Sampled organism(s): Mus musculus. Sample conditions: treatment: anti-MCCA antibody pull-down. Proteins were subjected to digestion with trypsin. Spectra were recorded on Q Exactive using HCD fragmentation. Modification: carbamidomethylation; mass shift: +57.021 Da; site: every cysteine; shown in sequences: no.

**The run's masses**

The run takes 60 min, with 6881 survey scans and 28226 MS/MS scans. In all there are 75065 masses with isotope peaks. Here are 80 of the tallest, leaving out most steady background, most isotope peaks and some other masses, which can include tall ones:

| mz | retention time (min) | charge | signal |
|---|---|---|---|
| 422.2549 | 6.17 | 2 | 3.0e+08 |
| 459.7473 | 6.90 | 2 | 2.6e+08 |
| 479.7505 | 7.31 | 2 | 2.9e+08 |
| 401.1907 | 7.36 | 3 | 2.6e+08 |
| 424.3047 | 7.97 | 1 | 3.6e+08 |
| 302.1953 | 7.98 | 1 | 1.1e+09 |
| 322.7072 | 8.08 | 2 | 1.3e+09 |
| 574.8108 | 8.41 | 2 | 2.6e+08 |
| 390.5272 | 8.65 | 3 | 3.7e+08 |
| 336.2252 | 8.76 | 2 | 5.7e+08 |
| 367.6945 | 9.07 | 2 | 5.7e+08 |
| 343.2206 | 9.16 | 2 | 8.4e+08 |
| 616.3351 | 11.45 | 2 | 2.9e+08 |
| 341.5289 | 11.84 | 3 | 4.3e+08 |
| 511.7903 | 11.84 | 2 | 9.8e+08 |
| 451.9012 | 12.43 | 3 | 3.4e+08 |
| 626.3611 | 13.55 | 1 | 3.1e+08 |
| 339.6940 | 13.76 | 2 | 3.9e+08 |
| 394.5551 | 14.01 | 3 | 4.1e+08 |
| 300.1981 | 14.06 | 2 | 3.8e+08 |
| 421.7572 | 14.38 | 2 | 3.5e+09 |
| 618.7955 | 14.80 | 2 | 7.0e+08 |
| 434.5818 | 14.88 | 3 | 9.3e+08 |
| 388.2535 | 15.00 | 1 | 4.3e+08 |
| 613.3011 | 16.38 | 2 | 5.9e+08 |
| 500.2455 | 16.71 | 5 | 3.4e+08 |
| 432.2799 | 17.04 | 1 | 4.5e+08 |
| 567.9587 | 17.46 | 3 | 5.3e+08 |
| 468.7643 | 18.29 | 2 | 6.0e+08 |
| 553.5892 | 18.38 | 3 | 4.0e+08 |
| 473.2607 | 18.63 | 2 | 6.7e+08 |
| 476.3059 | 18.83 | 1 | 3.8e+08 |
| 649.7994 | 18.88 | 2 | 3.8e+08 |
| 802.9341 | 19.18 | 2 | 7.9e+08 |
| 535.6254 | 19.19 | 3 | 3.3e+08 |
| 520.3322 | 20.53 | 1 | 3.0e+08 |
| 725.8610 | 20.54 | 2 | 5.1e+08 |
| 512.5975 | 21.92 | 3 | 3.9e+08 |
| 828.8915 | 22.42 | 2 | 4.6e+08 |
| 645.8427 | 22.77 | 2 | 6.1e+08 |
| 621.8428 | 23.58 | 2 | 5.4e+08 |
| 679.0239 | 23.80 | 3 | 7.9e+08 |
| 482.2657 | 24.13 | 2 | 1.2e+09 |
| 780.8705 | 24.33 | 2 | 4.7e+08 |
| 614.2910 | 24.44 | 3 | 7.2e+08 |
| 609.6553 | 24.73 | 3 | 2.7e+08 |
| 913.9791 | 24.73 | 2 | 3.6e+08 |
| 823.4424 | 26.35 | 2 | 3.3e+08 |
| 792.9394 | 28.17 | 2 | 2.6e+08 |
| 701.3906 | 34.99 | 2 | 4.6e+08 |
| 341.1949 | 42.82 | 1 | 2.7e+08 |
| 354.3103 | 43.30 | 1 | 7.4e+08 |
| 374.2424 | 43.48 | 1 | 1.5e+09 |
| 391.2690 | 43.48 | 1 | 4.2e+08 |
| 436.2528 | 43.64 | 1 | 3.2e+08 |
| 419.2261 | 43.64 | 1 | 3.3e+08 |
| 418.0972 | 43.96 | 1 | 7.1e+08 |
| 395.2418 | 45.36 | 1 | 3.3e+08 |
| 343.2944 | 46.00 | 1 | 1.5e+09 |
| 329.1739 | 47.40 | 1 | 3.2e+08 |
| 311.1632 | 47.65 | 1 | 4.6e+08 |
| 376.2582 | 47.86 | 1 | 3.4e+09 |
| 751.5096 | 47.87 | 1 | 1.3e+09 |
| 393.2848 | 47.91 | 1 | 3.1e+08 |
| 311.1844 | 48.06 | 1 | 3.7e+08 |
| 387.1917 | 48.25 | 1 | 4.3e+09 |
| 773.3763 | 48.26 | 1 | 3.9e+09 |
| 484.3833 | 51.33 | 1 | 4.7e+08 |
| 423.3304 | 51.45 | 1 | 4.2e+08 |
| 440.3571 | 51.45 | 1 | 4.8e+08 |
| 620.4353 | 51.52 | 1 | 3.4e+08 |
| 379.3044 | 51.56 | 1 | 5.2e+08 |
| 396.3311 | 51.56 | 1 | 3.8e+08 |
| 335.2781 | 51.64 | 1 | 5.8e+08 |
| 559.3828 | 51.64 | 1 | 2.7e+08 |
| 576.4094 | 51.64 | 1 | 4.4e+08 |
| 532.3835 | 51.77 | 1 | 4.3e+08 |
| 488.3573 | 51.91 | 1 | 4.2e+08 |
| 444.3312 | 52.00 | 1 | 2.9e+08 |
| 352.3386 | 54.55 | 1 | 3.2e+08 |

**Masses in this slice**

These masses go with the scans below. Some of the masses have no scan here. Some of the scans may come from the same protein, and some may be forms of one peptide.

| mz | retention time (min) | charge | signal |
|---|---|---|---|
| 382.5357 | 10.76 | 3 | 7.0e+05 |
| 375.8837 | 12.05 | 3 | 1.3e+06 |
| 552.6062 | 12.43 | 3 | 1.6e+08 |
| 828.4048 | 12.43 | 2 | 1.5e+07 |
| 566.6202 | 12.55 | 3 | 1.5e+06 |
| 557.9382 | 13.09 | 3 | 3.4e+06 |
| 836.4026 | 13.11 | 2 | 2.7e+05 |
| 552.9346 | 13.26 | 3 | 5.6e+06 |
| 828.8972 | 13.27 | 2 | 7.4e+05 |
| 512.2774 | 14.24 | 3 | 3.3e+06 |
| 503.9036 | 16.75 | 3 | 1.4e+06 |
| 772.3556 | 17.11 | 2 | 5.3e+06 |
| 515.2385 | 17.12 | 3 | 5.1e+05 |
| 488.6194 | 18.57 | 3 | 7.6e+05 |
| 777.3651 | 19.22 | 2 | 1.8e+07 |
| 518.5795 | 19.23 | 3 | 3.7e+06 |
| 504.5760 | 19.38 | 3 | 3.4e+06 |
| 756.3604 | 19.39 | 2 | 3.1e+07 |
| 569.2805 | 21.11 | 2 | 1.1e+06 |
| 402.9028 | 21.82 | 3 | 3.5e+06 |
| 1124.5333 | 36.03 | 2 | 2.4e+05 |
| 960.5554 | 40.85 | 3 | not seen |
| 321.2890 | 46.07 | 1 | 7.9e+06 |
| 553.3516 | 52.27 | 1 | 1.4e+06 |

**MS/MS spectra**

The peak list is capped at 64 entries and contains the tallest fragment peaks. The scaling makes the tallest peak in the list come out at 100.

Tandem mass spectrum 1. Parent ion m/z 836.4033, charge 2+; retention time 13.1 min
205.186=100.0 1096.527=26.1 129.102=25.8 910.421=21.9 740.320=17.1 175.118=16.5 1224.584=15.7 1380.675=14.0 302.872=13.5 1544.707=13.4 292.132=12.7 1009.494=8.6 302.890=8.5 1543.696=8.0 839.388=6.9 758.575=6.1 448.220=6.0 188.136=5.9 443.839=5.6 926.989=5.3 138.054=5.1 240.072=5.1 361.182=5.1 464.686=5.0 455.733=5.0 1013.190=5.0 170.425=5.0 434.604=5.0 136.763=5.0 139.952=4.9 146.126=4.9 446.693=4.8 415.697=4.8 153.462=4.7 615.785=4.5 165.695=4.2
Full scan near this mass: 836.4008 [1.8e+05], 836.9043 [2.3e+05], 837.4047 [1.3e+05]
Putative IDs:
1) KM(diox)GVQSVAVYSEADR [highly likely]
Annotation:
y1	175.118
y3	361.182
y6	740.320
y7	839.388
y8	910.421
y9	1009.494
y10	1096.527
y11	1224.584
y13	1380.675
y14	1543.696
b2	292.132
b4	448.220
y14 13C	1544.707

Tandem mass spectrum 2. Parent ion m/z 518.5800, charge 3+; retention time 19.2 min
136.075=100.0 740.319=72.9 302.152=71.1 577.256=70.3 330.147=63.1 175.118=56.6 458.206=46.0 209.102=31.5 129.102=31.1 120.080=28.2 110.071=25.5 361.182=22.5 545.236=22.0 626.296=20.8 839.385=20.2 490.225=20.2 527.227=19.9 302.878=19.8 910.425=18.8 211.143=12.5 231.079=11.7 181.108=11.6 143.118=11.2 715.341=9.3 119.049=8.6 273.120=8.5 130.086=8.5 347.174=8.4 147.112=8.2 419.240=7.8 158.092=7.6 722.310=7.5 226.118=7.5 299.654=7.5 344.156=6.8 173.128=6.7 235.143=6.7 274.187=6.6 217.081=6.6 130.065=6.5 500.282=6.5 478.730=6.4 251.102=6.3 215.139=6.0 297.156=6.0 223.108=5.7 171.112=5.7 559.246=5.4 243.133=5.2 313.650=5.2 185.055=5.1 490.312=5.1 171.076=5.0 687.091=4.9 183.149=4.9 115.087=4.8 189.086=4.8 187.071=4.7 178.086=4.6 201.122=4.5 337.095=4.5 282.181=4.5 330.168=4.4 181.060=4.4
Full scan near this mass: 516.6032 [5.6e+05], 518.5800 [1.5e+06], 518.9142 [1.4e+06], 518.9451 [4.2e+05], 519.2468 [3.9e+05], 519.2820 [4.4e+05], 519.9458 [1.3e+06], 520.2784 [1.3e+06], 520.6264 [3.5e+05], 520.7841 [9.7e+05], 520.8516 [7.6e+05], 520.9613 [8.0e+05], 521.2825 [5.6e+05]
Relative to scan 1, the neutral mass is about 118.07 Da lighter. Shared peaks include that scan's y1, y3, y6, y7 and y8. Moved by the same mass: that scan's b4 to 330.147 (b3 here).
Putative IDs:
1) (ac)-MGVQSVAVYSEADR [almost certain]
Annotation:
y1	175.118
y3	361.182
y4	490.225
y5	577.256
y6	740.319
y7	839.385
y8	910.425
b2	231.079
b3	330.147
b4	458.206
b5	545.236
b7	715.341
y1-NH3	158.092
y2-NH3	273.120
y3-NH3	344.156
y5-H2O	559.246
y6-H2O	722.310
b5-H2O	527.227
b6-H2O	626.296
a3	302.152
int. VA-CO	143.118
int. VA	171.112
int. AD	187.071
int. SE-CO	189.086
int. SE	217.081
int. YS-CO	223.108
int. YS	251.102
imm(Y)	136.075

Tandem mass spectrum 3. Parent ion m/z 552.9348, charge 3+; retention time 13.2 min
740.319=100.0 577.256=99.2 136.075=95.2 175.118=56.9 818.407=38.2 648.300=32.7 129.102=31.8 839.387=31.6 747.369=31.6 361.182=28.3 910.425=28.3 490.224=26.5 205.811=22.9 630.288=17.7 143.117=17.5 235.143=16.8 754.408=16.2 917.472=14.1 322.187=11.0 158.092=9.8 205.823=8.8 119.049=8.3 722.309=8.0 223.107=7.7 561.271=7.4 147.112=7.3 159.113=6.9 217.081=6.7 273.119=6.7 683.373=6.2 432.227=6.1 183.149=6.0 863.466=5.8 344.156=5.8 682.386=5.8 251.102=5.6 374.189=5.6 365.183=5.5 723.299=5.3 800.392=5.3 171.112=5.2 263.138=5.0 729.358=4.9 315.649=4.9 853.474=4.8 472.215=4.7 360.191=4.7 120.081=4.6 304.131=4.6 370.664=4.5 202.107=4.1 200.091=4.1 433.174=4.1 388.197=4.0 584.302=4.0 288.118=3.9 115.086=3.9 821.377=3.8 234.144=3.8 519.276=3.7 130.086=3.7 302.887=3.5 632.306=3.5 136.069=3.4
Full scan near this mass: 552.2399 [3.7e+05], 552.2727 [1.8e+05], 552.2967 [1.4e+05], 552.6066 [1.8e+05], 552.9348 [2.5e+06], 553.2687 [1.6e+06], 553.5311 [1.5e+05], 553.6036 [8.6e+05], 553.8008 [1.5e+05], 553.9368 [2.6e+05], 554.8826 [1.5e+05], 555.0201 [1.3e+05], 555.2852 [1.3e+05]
Relative to scan 1, the neutral mass is about 15.01 Da lighter. The peaks in common include scan 1's y1, y3, y6, y7 and y8.
Putative IDs:
1) KM(ox)GVQ(deam)SVAVYSEADR [almost certain]
Annotation:
y1	175.118
y3	361.182
y4	490.224
y5	577.256
y6	740.319
y6++	370.664
y7	839.387
y8	910.425
b4	432.227
b5	561.271
b6	648.300
b7	747.369
b7++	374.189
b8	818.407
b9	917.472
y1-NH3	158.092
y2-NH3	273.119
y3-NH3	344.156
y4-H2O	472.215
y6-H2O	722.309
y6-NH3	723.299
y7-H2O	821.377
b6-CH4SO	584.302
b6-H2O	630.288
b6-H2O++	315.649
b7-CH4SO	683.373
b7-H2O	729.358
b7-H2O++	365.183
b8-CH4SO	754.408
b8-H2O	800.392
b9-CH4SO	853.474
int. VA-CO	143.117
int. VA	171.112
int. Q(deam)S	217.081
int. YS-CO	223.107
int. VY-CO	235.143
int. YS	251.102
int. VY	263.138
int. SEA	288.118
int. M(ox)GV	304.131
int. M(ox)GVQ(deam)	433.174
imm(Y)	136.075

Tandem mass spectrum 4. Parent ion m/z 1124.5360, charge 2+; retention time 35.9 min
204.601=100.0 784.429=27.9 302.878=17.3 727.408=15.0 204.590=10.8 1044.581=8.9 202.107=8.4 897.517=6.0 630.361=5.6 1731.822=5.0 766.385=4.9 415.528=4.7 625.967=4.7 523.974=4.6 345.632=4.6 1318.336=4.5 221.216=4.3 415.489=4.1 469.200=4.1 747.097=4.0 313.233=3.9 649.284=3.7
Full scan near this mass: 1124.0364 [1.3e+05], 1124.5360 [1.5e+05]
Putative IDs: unassigned

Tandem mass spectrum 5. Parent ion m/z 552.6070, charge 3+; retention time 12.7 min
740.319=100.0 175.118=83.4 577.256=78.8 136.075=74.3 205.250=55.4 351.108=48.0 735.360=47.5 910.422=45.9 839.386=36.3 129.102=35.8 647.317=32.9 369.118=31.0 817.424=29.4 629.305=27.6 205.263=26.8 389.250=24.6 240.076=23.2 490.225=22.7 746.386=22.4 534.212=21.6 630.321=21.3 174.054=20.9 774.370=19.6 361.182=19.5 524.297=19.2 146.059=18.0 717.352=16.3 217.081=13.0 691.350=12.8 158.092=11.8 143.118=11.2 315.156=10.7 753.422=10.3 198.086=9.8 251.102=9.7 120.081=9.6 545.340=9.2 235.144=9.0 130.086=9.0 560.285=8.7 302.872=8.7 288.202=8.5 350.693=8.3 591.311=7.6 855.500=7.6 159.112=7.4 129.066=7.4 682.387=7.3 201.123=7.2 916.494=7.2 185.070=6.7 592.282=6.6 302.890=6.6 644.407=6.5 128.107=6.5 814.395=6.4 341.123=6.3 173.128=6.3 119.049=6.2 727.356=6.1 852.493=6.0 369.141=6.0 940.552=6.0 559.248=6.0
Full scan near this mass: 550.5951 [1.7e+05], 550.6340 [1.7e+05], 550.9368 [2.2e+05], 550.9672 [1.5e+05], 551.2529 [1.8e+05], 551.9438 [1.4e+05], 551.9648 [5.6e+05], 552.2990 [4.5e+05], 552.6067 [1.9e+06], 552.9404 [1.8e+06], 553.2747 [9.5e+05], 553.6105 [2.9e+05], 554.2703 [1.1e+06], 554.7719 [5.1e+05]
Relative to scan 3, this peptide measures about 0.98 Da lighter. The peaks in common include scan 3's y1, y3, y4, y5, y6, y7 and y8. Shifted by that mass: scan 3's b5 to 560.285, b6 to 647.317, b7 to 746.386, b8 to 817.424, b9 to 916.494.
Putative IDs:
1) KM(ox)GVQSVAVYSEADR [almost certain]
Annotation:
y1	175.118
y3	361.182
y4	490.225
y5	577.256
y6	740.319
y7	839.386
y8	910.422
b5	560.285
b6	647.317
b7	746.386
b8	817.424
b9	916.494
y1-NH3	158.092
y5-H2O	559.248
b6-H2O	629.305
b6-H2O++	315.156
b7-CH4SO	682.387
b8-CH4SO	753.422
b9-CH4SO	852.493
int. SE	217.081
int. YS	251.102
imm(Y)	136.075

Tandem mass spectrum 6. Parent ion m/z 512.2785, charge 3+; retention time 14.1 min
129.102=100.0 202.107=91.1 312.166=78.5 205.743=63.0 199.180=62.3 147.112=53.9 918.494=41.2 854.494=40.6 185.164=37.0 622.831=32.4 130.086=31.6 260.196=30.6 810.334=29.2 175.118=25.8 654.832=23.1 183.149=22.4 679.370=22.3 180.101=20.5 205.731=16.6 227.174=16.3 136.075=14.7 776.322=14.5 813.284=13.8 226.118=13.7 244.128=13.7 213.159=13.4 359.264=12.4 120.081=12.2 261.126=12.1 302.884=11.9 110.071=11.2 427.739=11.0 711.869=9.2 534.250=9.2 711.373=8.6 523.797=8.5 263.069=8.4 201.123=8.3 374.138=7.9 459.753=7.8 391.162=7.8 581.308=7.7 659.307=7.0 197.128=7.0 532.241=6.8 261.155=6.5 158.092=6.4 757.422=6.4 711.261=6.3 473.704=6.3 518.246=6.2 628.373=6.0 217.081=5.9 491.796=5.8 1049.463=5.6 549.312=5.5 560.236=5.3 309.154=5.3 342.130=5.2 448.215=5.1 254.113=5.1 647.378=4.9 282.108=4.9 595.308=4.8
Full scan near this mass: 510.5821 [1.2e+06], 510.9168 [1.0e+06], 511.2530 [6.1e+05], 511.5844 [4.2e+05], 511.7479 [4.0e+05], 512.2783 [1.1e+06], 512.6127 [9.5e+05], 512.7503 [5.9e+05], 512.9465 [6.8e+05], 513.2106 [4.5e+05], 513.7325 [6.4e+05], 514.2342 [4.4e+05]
Putative IDs:
1) ILM(ox)DKPEM(ox)SVVLK [almost certain]
Annotation:
y1	147.112
y2	260.196
y3	359.264
y8	918.494
y8++	459.753
y9++	523.797
y10++	581.308
y11++	654.832
y12++	711.373
b2	227.174
y1-H2O	129.102
y1-NH3	130.086
y8-CH4SO	854.494
y9-CH4SO++	491.796
y10-CH4SO++	549.312
y11-CH4SO++	622.831
y12-CH4SO++	679.370
a2	199.180
int. PEM(ox)	374.138
int. M(ox)DK	391.162
int. PEM(ox)SV	560.236
int. PEM(ox)SVV	659.307
y12++ 13C	711.869

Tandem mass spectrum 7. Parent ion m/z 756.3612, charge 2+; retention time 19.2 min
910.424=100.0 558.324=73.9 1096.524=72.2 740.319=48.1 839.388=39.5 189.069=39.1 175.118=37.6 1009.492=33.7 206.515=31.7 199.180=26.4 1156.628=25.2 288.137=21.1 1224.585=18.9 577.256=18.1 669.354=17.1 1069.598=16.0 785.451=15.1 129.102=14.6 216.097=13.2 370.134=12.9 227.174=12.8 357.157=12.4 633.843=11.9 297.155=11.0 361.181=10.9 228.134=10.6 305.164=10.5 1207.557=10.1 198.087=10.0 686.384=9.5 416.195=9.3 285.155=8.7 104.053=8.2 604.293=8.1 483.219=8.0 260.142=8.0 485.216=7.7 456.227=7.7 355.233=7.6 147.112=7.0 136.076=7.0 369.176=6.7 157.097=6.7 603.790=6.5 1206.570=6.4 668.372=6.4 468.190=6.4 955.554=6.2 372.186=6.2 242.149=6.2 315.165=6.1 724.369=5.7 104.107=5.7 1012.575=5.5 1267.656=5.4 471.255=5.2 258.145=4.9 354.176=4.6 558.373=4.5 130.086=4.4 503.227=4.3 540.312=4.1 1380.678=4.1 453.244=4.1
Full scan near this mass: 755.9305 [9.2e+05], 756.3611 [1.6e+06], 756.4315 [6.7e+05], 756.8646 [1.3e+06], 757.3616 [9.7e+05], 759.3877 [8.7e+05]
Compared with scan 2, this peptide measures about 42.01 Da lighter. Recurring here: scan 2's y1, y3, y5, y6, y7 and y8. Shifted by that mass: scan 2's b2 to 189.069, b3 to 288.137, b4 to 416.195, b5 to 503.227.
Putative IDs:
1) MGVQSVAVYSEADR [almost certain]
Annotation:
y1	175.118
y3	361.181
y5	577.256
y6	740.319
y7	839.388
y8	910.424
y9	1009.492
y10	1096.524
y11	1224.585
y13	1380.678
b2	189.069
b3	288.137
b4	416.195
b5	503.227
y11-H2O	1206.570
y11-NH3	1207.557
y11-H2O++	603.790
b5-H2O	485.216
a3	260.142
int. GV-CO	129.102
int. GV	157.097
int. QS-H2O	198.087
int. QS	216.097
int. VQ	228.134
int. SVA	258.145
int. GVQ	285.155
int. VQS-H2O	297.155
int. VQS	315.165
int. GVQS	372.186
imm(M)	104.053
imm(Y)	136.076
y11-H2O++ 13C	604.293

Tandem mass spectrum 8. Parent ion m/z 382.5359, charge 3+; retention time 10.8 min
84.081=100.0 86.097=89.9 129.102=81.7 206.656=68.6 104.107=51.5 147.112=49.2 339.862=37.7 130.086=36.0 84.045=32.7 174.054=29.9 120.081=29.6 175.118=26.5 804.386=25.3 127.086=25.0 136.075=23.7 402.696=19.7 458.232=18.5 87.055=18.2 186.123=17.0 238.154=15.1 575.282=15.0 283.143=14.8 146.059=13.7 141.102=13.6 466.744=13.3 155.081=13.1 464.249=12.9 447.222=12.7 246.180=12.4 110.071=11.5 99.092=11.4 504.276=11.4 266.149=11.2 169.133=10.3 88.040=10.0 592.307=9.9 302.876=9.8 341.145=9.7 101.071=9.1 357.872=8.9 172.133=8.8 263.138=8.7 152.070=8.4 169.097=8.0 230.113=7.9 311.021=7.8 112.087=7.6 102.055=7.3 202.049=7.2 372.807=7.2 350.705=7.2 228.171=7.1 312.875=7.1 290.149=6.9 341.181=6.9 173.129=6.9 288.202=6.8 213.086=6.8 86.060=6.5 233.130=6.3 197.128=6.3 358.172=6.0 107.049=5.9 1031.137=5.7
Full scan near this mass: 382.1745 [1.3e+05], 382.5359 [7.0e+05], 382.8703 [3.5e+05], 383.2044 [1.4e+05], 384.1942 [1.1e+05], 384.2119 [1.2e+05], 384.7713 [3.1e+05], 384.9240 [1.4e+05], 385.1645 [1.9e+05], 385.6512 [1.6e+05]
Putative IDs:
1) NVKPDQW(diox)VK [highly likely]
Annotation:
y1	147.112
y2	246.180
y3	464.249
y4	592.307
y6	804.386
y6++	402.696
y7++	466.744
y1-H2O	129.102
y1-NH3	130.086
y2-H2O	228.171
y3-NH3	447.222
y4-NH3	575.282
y7-NH3++	458.232
a1	87.055
a2	186.123
int. PDQ	341.145
int. KPD	341.181
imm(Q-NH3)	84.045
imm(K-NH3)	84.081
imm(D)	88.040
imm(Q)	101.071

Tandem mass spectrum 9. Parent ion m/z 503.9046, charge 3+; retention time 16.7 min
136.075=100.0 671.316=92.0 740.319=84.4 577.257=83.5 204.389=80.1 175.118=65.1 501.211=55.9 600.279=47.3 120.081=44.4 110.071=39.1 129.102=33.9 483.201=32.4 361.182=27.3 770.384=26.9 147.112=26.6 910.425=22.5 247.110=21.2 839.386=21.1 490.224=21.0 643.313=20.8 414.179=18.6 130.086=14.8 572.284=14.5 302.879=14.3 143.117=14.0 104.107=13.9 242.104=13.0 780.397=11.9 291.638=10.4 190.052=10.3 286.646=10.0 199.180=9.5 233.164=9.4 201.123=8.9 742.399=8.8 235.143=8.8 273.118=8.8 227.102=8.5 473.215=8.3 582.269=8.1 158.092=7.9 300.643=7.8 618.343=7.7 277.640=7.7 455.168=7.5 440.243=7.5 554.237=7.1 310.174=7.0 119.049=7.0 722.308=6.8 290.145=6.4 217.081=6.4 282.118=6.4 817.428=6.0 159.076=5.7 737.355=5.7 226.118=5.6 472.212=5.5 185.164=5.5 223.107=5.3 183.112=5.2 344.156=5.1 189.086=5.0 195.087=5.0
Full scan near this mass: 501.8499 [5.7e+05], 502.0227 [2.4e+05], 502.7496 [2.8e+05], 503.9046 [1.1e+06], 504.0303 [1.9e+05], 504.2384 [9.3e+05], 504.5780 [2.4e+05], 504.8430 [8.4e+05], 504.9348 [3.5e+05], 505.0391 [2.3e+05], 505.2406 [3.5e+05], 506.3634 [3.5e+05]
Compared with scan 7, the neutral mass is about 2.02 Da lighter. Recurring here: scan 7's y1, y3, y5, y6, y7 and y8. Moved by the same mass: that scan's b5 to 501.211.
Putative IDs:
1) M(ox)GVQS(-h2o)VAVYSEADR [more likely than not]
Annotation:
y1	175.118
y2	290.145
y3	361.182
y4	490.224
y5	577.257
y6	740.319
y7	839.386
y8	910.425
b5	501.211
b6	600.279
b7	671.316
b8	770.384
y1-NH3	158.092
y2-NH3	273.118
y3-NH3	344.156
y4-H2O	472.212
y6-H2O	722.308
b4-H2O	414.179
b5-H2O	483.201
b6-H2O	582.269
a5	473.215
a6	572.284
int. SE-CO	189.086
int. SE	217.081
imm(Y)	136.075

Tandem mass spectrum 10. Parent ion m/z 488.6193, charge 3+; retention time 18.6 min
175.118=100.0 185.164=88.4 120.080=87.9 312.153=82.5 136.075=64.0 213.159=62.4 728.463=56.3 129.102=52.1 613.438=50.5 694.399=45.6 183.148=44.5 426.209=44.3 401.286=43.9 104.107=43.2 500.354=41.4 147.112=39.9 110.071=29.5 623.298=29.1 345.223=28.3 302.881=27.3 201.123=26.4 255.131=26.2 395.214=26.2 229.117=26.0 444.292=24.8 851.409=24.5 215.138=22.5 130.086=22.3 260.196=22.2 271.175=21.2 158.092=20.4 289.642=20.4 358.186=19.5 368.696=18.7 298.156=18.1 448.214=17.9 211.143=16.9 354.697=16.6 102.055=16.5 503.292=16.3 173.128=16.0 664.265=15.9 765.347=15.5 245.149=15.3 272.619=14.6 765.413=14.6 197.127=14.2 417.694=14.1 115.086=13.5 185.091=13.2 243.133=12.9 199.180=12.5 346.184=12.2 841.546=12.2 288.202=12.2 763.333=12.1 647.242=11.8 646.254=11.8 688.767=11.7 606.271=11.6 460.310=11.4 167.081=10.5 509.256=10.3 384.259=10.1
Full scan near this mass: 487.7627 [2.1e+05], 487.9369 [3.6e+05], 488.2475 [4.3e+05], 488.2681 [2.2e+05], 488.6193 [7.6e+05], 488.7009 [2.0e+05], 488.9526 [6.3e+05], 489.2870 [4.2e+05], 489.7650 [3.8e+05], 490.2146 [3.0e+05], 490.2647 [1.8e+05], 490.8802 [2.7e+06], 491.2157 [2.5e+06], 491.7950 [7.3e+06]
Putative IDs:
1) TRHNNLDLVIIR [almost certain]
Annotation:
y1	175.118
y2	288.202
y3	401.286
y4	500.354
y5	613.438
y6	728.463
y7	841.546
b3	395.214
b4	509.256
b4++	255.131
b5	623.298
b5++	312.153
b6++	368.696
b7	851.409
b7++	426.209
y1-NH3	158.092
y2-NH3	271.175
y3-NH3	384.259
b5-NH3	606.271
b7-NH3++	417.694
imm(H)	110.071

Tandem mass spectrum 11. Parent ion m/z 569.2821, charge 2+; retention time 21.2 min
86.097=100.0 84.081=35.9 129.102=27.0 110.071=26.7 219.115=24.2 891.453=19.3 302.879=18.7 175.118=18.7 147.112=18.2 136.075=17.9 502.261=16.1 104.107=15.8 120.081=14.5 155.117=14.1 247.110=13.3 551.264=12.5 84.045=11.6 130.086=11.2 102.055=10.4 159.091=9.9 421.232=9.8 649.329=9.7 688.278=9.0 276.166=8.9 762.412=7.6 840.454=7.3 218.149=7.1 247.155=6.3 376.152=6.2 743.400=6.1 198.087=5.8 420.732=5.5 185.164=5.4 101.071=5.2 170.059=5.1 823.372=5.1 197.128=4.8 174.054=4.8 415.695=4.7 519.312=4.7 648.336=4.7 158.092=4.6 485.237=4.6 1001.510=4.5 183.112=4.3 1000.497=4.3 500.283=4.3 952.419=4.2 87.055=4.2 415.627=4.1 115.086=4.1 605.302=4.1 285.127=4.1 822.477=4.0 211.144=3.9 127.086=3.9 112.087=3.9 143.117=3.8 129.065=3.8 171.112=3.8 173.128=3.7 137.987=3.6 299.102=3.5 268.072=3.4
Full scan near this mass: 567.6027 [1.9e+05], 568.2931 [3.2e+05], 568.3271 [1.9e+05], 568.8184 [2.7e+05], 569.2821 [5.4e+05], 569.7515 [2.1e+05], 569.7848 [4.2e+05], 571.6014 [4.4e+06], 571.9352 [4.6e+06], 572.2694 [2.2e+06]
Putative IDs:
1) M(ox)VELFPETR [almost certain]
Annotation:
y1	175.118
y2	276.166
y4	502.261
y5	649.329
y6	762.412
y7	891.453
b2	247.110
b3	376.152
y1-NH3	158.092
y4-NH3	485.237
b2-CH4SO	183.112
a2	219.115
imm(E-H2O)	84.045
imm(L/I)	86.097
imm(E)	102.055
imm(R-NH3)	112.087
imm(F)	120.081

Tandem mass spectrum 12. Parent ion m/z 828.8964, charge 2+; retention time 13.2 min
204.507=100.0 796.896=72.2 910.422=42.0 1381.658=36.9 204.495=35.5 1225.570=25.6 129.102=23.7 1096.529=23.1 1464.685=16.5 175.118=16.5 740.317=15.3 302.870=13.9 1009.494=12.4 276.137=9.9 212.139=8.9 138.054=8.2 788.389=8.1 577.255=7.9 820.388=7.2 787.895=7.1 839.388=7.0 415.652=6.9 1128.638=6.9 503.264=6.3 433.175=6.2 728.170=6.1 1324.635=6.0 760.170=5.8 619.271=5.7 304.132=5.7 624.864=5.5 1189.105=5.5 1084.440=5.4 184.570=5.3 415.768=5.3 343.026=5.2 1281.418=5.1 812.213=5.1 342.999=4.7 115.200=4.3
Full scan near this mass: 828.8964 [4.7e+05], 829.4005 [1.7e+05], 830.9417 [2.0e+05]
The same neutral mass as scan 3, in a different charge state and at about the same time. Recurring here: that scan's y1, y5, y6, y7 and y8.
Putative IDs:
1) KM(ox)GVQ(deam)SVAVYSEADR [almost certain]
Annotation:
y1	175.118
y5	577.255
y6	740.317
y7	839.388
y8	910.422
y9	1009.494
y10	1096.529
y11	1225.570
y12	1324.635
y13	1381.658
b2	276.137
y14-CH4SO	1464.685
b2-CH4SO	212.139
p-CH4SO++	796.896
p-NH3++	820.388
int. M(ox)GV	304.132
int. M(ox)GVQ(deam)	433.175

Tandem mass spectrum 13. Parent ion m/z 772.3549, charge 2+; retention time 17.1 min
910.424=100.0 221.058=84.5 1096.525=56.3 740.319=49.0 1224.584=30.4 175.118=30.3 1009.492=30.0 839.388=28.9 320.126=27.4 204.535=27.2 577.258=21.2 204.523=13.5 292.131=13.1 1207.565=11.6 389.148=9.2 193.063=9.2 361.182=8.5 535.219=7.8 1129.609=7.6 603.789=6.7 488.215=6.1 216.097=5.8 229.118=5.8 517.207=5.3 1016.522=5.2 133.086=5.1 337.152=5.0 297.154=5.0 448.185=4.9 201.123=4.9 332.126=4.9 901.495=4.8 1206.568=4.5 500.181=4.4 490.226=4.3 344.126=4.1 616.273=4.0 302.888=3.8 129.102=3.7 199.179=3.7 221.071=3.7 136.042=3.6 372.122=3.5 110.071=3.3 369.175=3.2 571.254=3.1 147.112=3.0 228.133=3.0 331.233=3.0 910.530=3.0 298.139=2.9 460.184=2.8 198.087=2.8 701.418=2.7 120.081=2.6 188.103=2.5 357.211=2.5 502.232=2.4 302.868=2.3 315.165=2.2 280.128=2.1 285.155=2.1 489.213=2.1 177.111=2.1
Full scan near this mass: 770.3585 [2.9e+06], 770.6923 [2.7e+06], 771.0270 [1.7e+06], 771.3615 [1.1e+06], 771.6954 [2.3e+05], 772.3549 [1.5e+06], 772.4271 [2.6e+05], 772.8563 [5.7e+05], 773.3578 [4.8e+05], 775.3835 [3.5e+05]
Against scan 7, the neutral mass is about 31.99 Da heavier. The peaks in common include that scan's y3, y5, y6, y7, y8, y9, y10 and y11. Shifted by that mass: scan 7's b2 to 221.058, b3 to 320.126, b4 to 448.185, b5 to 535.219.
Putative IDs:
1) M(diox)GVQSVAVYSEADR [highly likely]
Annotation:
y1	175.118
y3	361.182
y4	490.226
y5	577.258
y6	740.319
y7	839.388
y8	910.424
y9	1009.492
y10	1096.525
y11	1224.584
b2	221.058
b3	320.126
b4	448.185
b5	535.219
y11-H2O	1206.568
y11-NH3	1207.565
y11-H2O++	603.789
b5-H2O	517.207
b6-H2O	616.273
a1	136.042
a2	193.063
a3	292.131
int. QS-CO	188.103
int. QS-H2O	198.087
int. QS	216.097
int. VQ	228.133
int. GVQ	285.155
int. VQS-H2O	297.154
int. VQS	315.165
int. SVAV	357.211

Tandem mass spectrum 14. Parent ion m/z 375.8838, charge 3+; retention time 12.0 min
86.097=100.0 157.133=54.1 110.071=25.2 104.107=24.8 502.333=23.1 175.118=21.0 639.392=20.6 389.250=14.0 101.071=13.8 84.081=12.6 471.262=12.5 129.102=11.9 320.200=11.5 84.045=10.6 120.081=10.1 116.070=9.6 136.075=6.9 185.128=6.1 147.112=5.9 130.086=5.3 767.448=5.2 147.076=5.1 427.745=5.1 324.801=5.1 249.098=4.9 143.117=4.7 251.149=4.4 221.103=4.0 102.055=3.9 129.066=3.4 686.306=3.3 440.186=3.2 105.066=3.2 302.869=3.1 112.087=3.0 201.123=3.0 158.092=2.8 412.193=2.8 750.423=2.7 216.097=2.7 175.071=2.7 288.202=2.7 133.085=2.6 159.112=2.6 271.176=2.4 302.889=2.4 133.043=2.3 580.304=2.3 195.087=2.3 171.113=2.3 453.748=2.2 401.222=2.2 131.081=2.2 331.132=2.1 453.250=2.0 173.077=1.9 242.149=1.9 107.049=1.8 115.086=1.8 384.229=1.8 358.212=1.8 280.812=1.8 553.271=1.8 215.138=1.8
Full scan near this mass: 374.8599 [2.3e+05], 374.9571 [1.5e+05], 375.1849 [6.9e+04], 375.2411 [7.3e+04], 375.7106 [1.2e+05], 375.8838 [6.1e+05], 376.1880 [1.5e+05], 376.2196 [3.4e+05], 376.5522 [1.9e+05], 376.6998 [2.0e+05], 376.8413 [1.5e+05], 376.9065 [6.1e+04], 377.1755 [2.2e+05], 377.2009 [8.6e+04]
Putative IDs:
1) AISSQHLTLR [almost certain]
Annotation:
y1	175.118
y2	288.202
y3	389.250
y4	502.333
y5	639.392
y5++	320.200
y6	767.448
y6++	384.229
y7++	427.745
y8++	471.262
b2	185.128
y1-NH3	158.092
y2-NH3	271.176
y6-NH3	750.423
a2	157.133
int. SS-CO	147.076
int. SS	175.071
int. IS	201.123
int. LT	215.138
int. SQ	216.097
int. HL	251.149
int. SSQH	440.186
imm(Q-NH3)	84.045
imm(L/I)	86.097
imm(Q)	101.071
imm(H)	110.071
imm(R-NH3)	112.087

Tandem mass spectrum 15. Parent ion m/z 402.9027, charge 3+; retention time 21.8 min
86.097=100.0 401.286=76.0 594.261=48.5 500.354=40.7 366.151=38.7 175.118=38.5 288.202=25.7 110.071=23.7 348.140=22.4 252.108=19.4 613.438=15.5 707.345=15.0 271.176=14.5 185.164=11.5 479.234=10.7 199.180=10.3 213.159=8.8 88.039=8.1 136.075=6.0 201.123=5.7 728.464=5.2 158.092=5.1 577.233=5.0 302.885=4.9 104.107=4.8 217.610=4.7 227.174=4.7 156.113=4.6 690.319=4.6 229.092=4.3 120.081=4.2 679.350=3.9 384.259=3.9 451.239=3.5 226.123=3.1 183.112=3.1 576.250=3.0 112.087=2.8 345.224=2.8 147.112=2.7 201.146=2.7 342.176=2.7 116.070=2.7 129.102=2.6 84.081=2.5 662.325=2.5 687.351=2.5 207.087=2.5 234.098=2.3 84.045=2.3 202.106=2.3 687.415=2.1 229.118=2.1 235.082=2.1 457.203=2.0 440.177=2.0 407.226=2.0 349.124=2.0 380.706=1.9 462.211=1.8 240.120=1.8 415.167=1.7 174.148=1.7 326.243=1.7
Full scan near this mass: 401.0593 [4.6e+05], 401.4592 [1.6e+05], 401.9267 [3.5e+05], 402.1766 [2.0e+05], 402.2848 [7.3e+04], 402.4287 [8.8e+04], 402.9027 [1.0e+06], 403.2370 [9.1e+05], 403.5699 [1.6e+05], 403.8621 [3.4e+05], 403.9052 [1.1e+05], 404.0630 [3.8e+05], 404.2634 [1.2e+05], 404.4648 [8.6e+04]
Against scan 10, this peptide measures about 257.15 Da lighter. The peaks in common include scan 10's y1, y2, y3, y4, y5 and y6. Shifted by that mass, divided by the ion's charge: that scan's b4 to 252.108 (b2 here), b5 to 366.151 (b3 here), b6++ to 240.120 (b4++ here), b7 to 594.261 (b5 here).
Putative IDs:
1) HNNLDLVIIR [almost certain]
Annotation:
y1	175.118
y2	288.202
y3	401.286
y3++	201.146
y4	500.354
y5	613.438
y6	728.464
b2	252.108
b3	366.151
b4	479.234
b4++	240.120
b5	594.261
b6	707.345
y1-NH3	158.092
y2-NH3	271.176
y3-NH3	384.259
b2-H2O	234.098
b2-NH3	235.082
b3-H2O	348.140
b3-NH3	349.124
b4-NH3	462.211
b5-H2O	576.250
b5-NH3	577.233
b6-NH3	690.319
a4	451.239
a6	679.350
int. LV-CO	185.164
int. II-CO	199.180
int. LD-CO	201.123
int. LV	213.159
int. II	227.174
int. NN	229.092
int. LD	229.118
int. LVI	326.243
int. NNL	342.176
int. NNLD	457.203
imm(L/I)	86.097
imm(D)	88.039
imm(H)	110.071
imm(R-NH3)	112.087

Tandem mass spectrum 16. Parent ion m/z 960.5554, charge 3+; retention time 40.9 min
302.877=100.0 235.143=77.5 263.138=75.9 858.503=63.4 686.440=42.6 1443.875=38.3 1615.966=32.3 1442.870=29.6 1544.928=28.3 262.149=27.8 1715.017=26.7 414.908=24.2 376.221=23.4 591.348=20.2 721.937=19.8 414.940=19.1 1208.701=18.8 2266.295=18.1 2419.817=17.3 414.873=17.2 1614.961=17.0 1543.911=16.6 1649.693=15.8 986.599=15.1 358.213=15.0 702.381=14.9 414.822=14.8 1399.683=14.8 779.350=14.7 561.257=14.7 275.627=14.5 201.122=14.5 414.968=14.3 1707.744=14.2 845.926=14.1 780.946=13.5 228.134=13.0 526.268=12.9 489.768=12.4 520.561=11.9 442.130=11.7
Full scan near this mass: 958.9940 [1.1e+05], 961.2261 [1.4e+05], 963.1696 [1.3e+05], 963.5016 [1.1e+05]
Putative IDs:
1) YVLSPYTLNLVATPLFVKPGIPFSIK as its M+2 isotope [about even]
2) YVLSPYTLN(deam)LVATPLFVKPGIPFSIK as its M+1 isotope [less likely]
Annotation for the first candidate:
y5	591.348
y8	858.503
y9	986.599
y13	1442.870
y13++	721.937
y14	1543.911
y15	1614.961
b2	263.138
b3	376.221
b3-H2O	358.213
a2	235.143
int. PYTLNL	702.381
y13 13C	1443.875
y15 13C	1615.966

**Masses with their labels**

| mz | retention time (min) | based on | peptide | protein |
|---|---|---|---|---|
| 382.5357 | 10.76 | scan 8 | NVKPDQW(diox)VK | Npepps |
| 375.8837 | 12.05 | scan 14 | AISSQHLTLR | Epb42 |
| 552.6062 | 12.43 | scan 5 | KM(ox)GVQSVAVYSEADR | Mccc1 |
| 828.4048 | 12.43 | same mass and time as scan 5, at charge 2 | KM(ox)GVQSVAVYSEADR | Mccc1 |
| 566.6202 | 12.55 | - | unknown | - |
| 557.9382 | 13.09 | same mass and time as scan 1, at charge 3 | KM(diox)GVQSVAVYSEADR | Mccc1 |
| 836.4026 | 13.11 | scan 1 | KM(diox)GVQSVAVYSEADR | Mccc1 |
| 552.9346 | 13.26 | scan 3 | KM(ox)GVQ(deam)SVAVYSEADR | Mccc1 |
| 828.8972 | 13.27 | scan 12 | KM(ox)GVQ(deam)SVAVYSEADR | Mccc1 |
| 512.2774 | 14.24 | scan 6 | ILM(ox)DKPEM(ox)SVVLK | Npepps |
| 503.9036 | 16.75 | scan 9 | M(ox)GVQS(-h2o)VAVYSEADR (uncertain) | Mccc1, if the peptide is right |
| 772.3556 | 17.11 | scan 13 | M(diox)GVQSVAVYSEADR | Mccc1 |
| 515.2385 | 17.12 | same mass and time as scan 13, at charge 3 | M(diox)GVQSVAVYSEADR | Mccc1 |
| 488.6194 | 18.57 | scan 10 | TRHNNLDLVIIR | Idh3b |
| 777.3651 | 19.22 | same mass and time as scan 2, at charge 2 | (ac)-MGVQSVAVYSEADR | Mccc1 |
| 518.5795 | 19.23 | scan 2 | (ac)-MGVQSVAVYSEADR | Mccc1 |
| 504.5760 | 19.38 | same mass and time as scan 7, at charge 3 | MGVQSVAVYSEADR | Mccc1 |
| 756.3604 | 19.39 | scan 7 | MGVQSVAVYSEADR | Mccc1 |
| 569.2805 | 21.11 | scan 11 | M(ox)VELFPETR | Fbxo40 |
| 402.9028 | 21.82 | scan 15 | HNNLDLVIIR | Idh3b |
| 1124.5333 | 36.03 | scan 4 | unknown | - |
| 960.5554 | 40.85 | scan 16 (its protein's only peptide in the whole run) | YVLSPYTLNLVATPLFVKPGIPFSIK as its M+2 isotope (uncertain) | C5 (rests on one peptide) |
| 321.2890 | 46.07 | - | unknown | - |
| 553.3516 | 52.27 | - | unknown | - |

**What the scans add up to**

- Scans 1, 2, 3, 5, 7, 12 and 13: 2 peptides of Methylcrotonoyl-CoA carboxylase subunit alpha, mitochondrial (Mccc1, Q99MR8). These scans cover residues 66-80 of its 717 residues. Scan 9 may belong here too.
- Scans 6 and 8: 2 peptides of Puromycin-sensitive aminopeptidase (Npepps, Q11011). These scans cover residues 560-581 of its 920 residues.
- Scans 10 and 15: 2 peptides of Isocitrate dehydrogenase [NAD] subunit, mitochondrial (Idh3b, Q91VA7). These scans cover residues 152-163 of its 384 residues.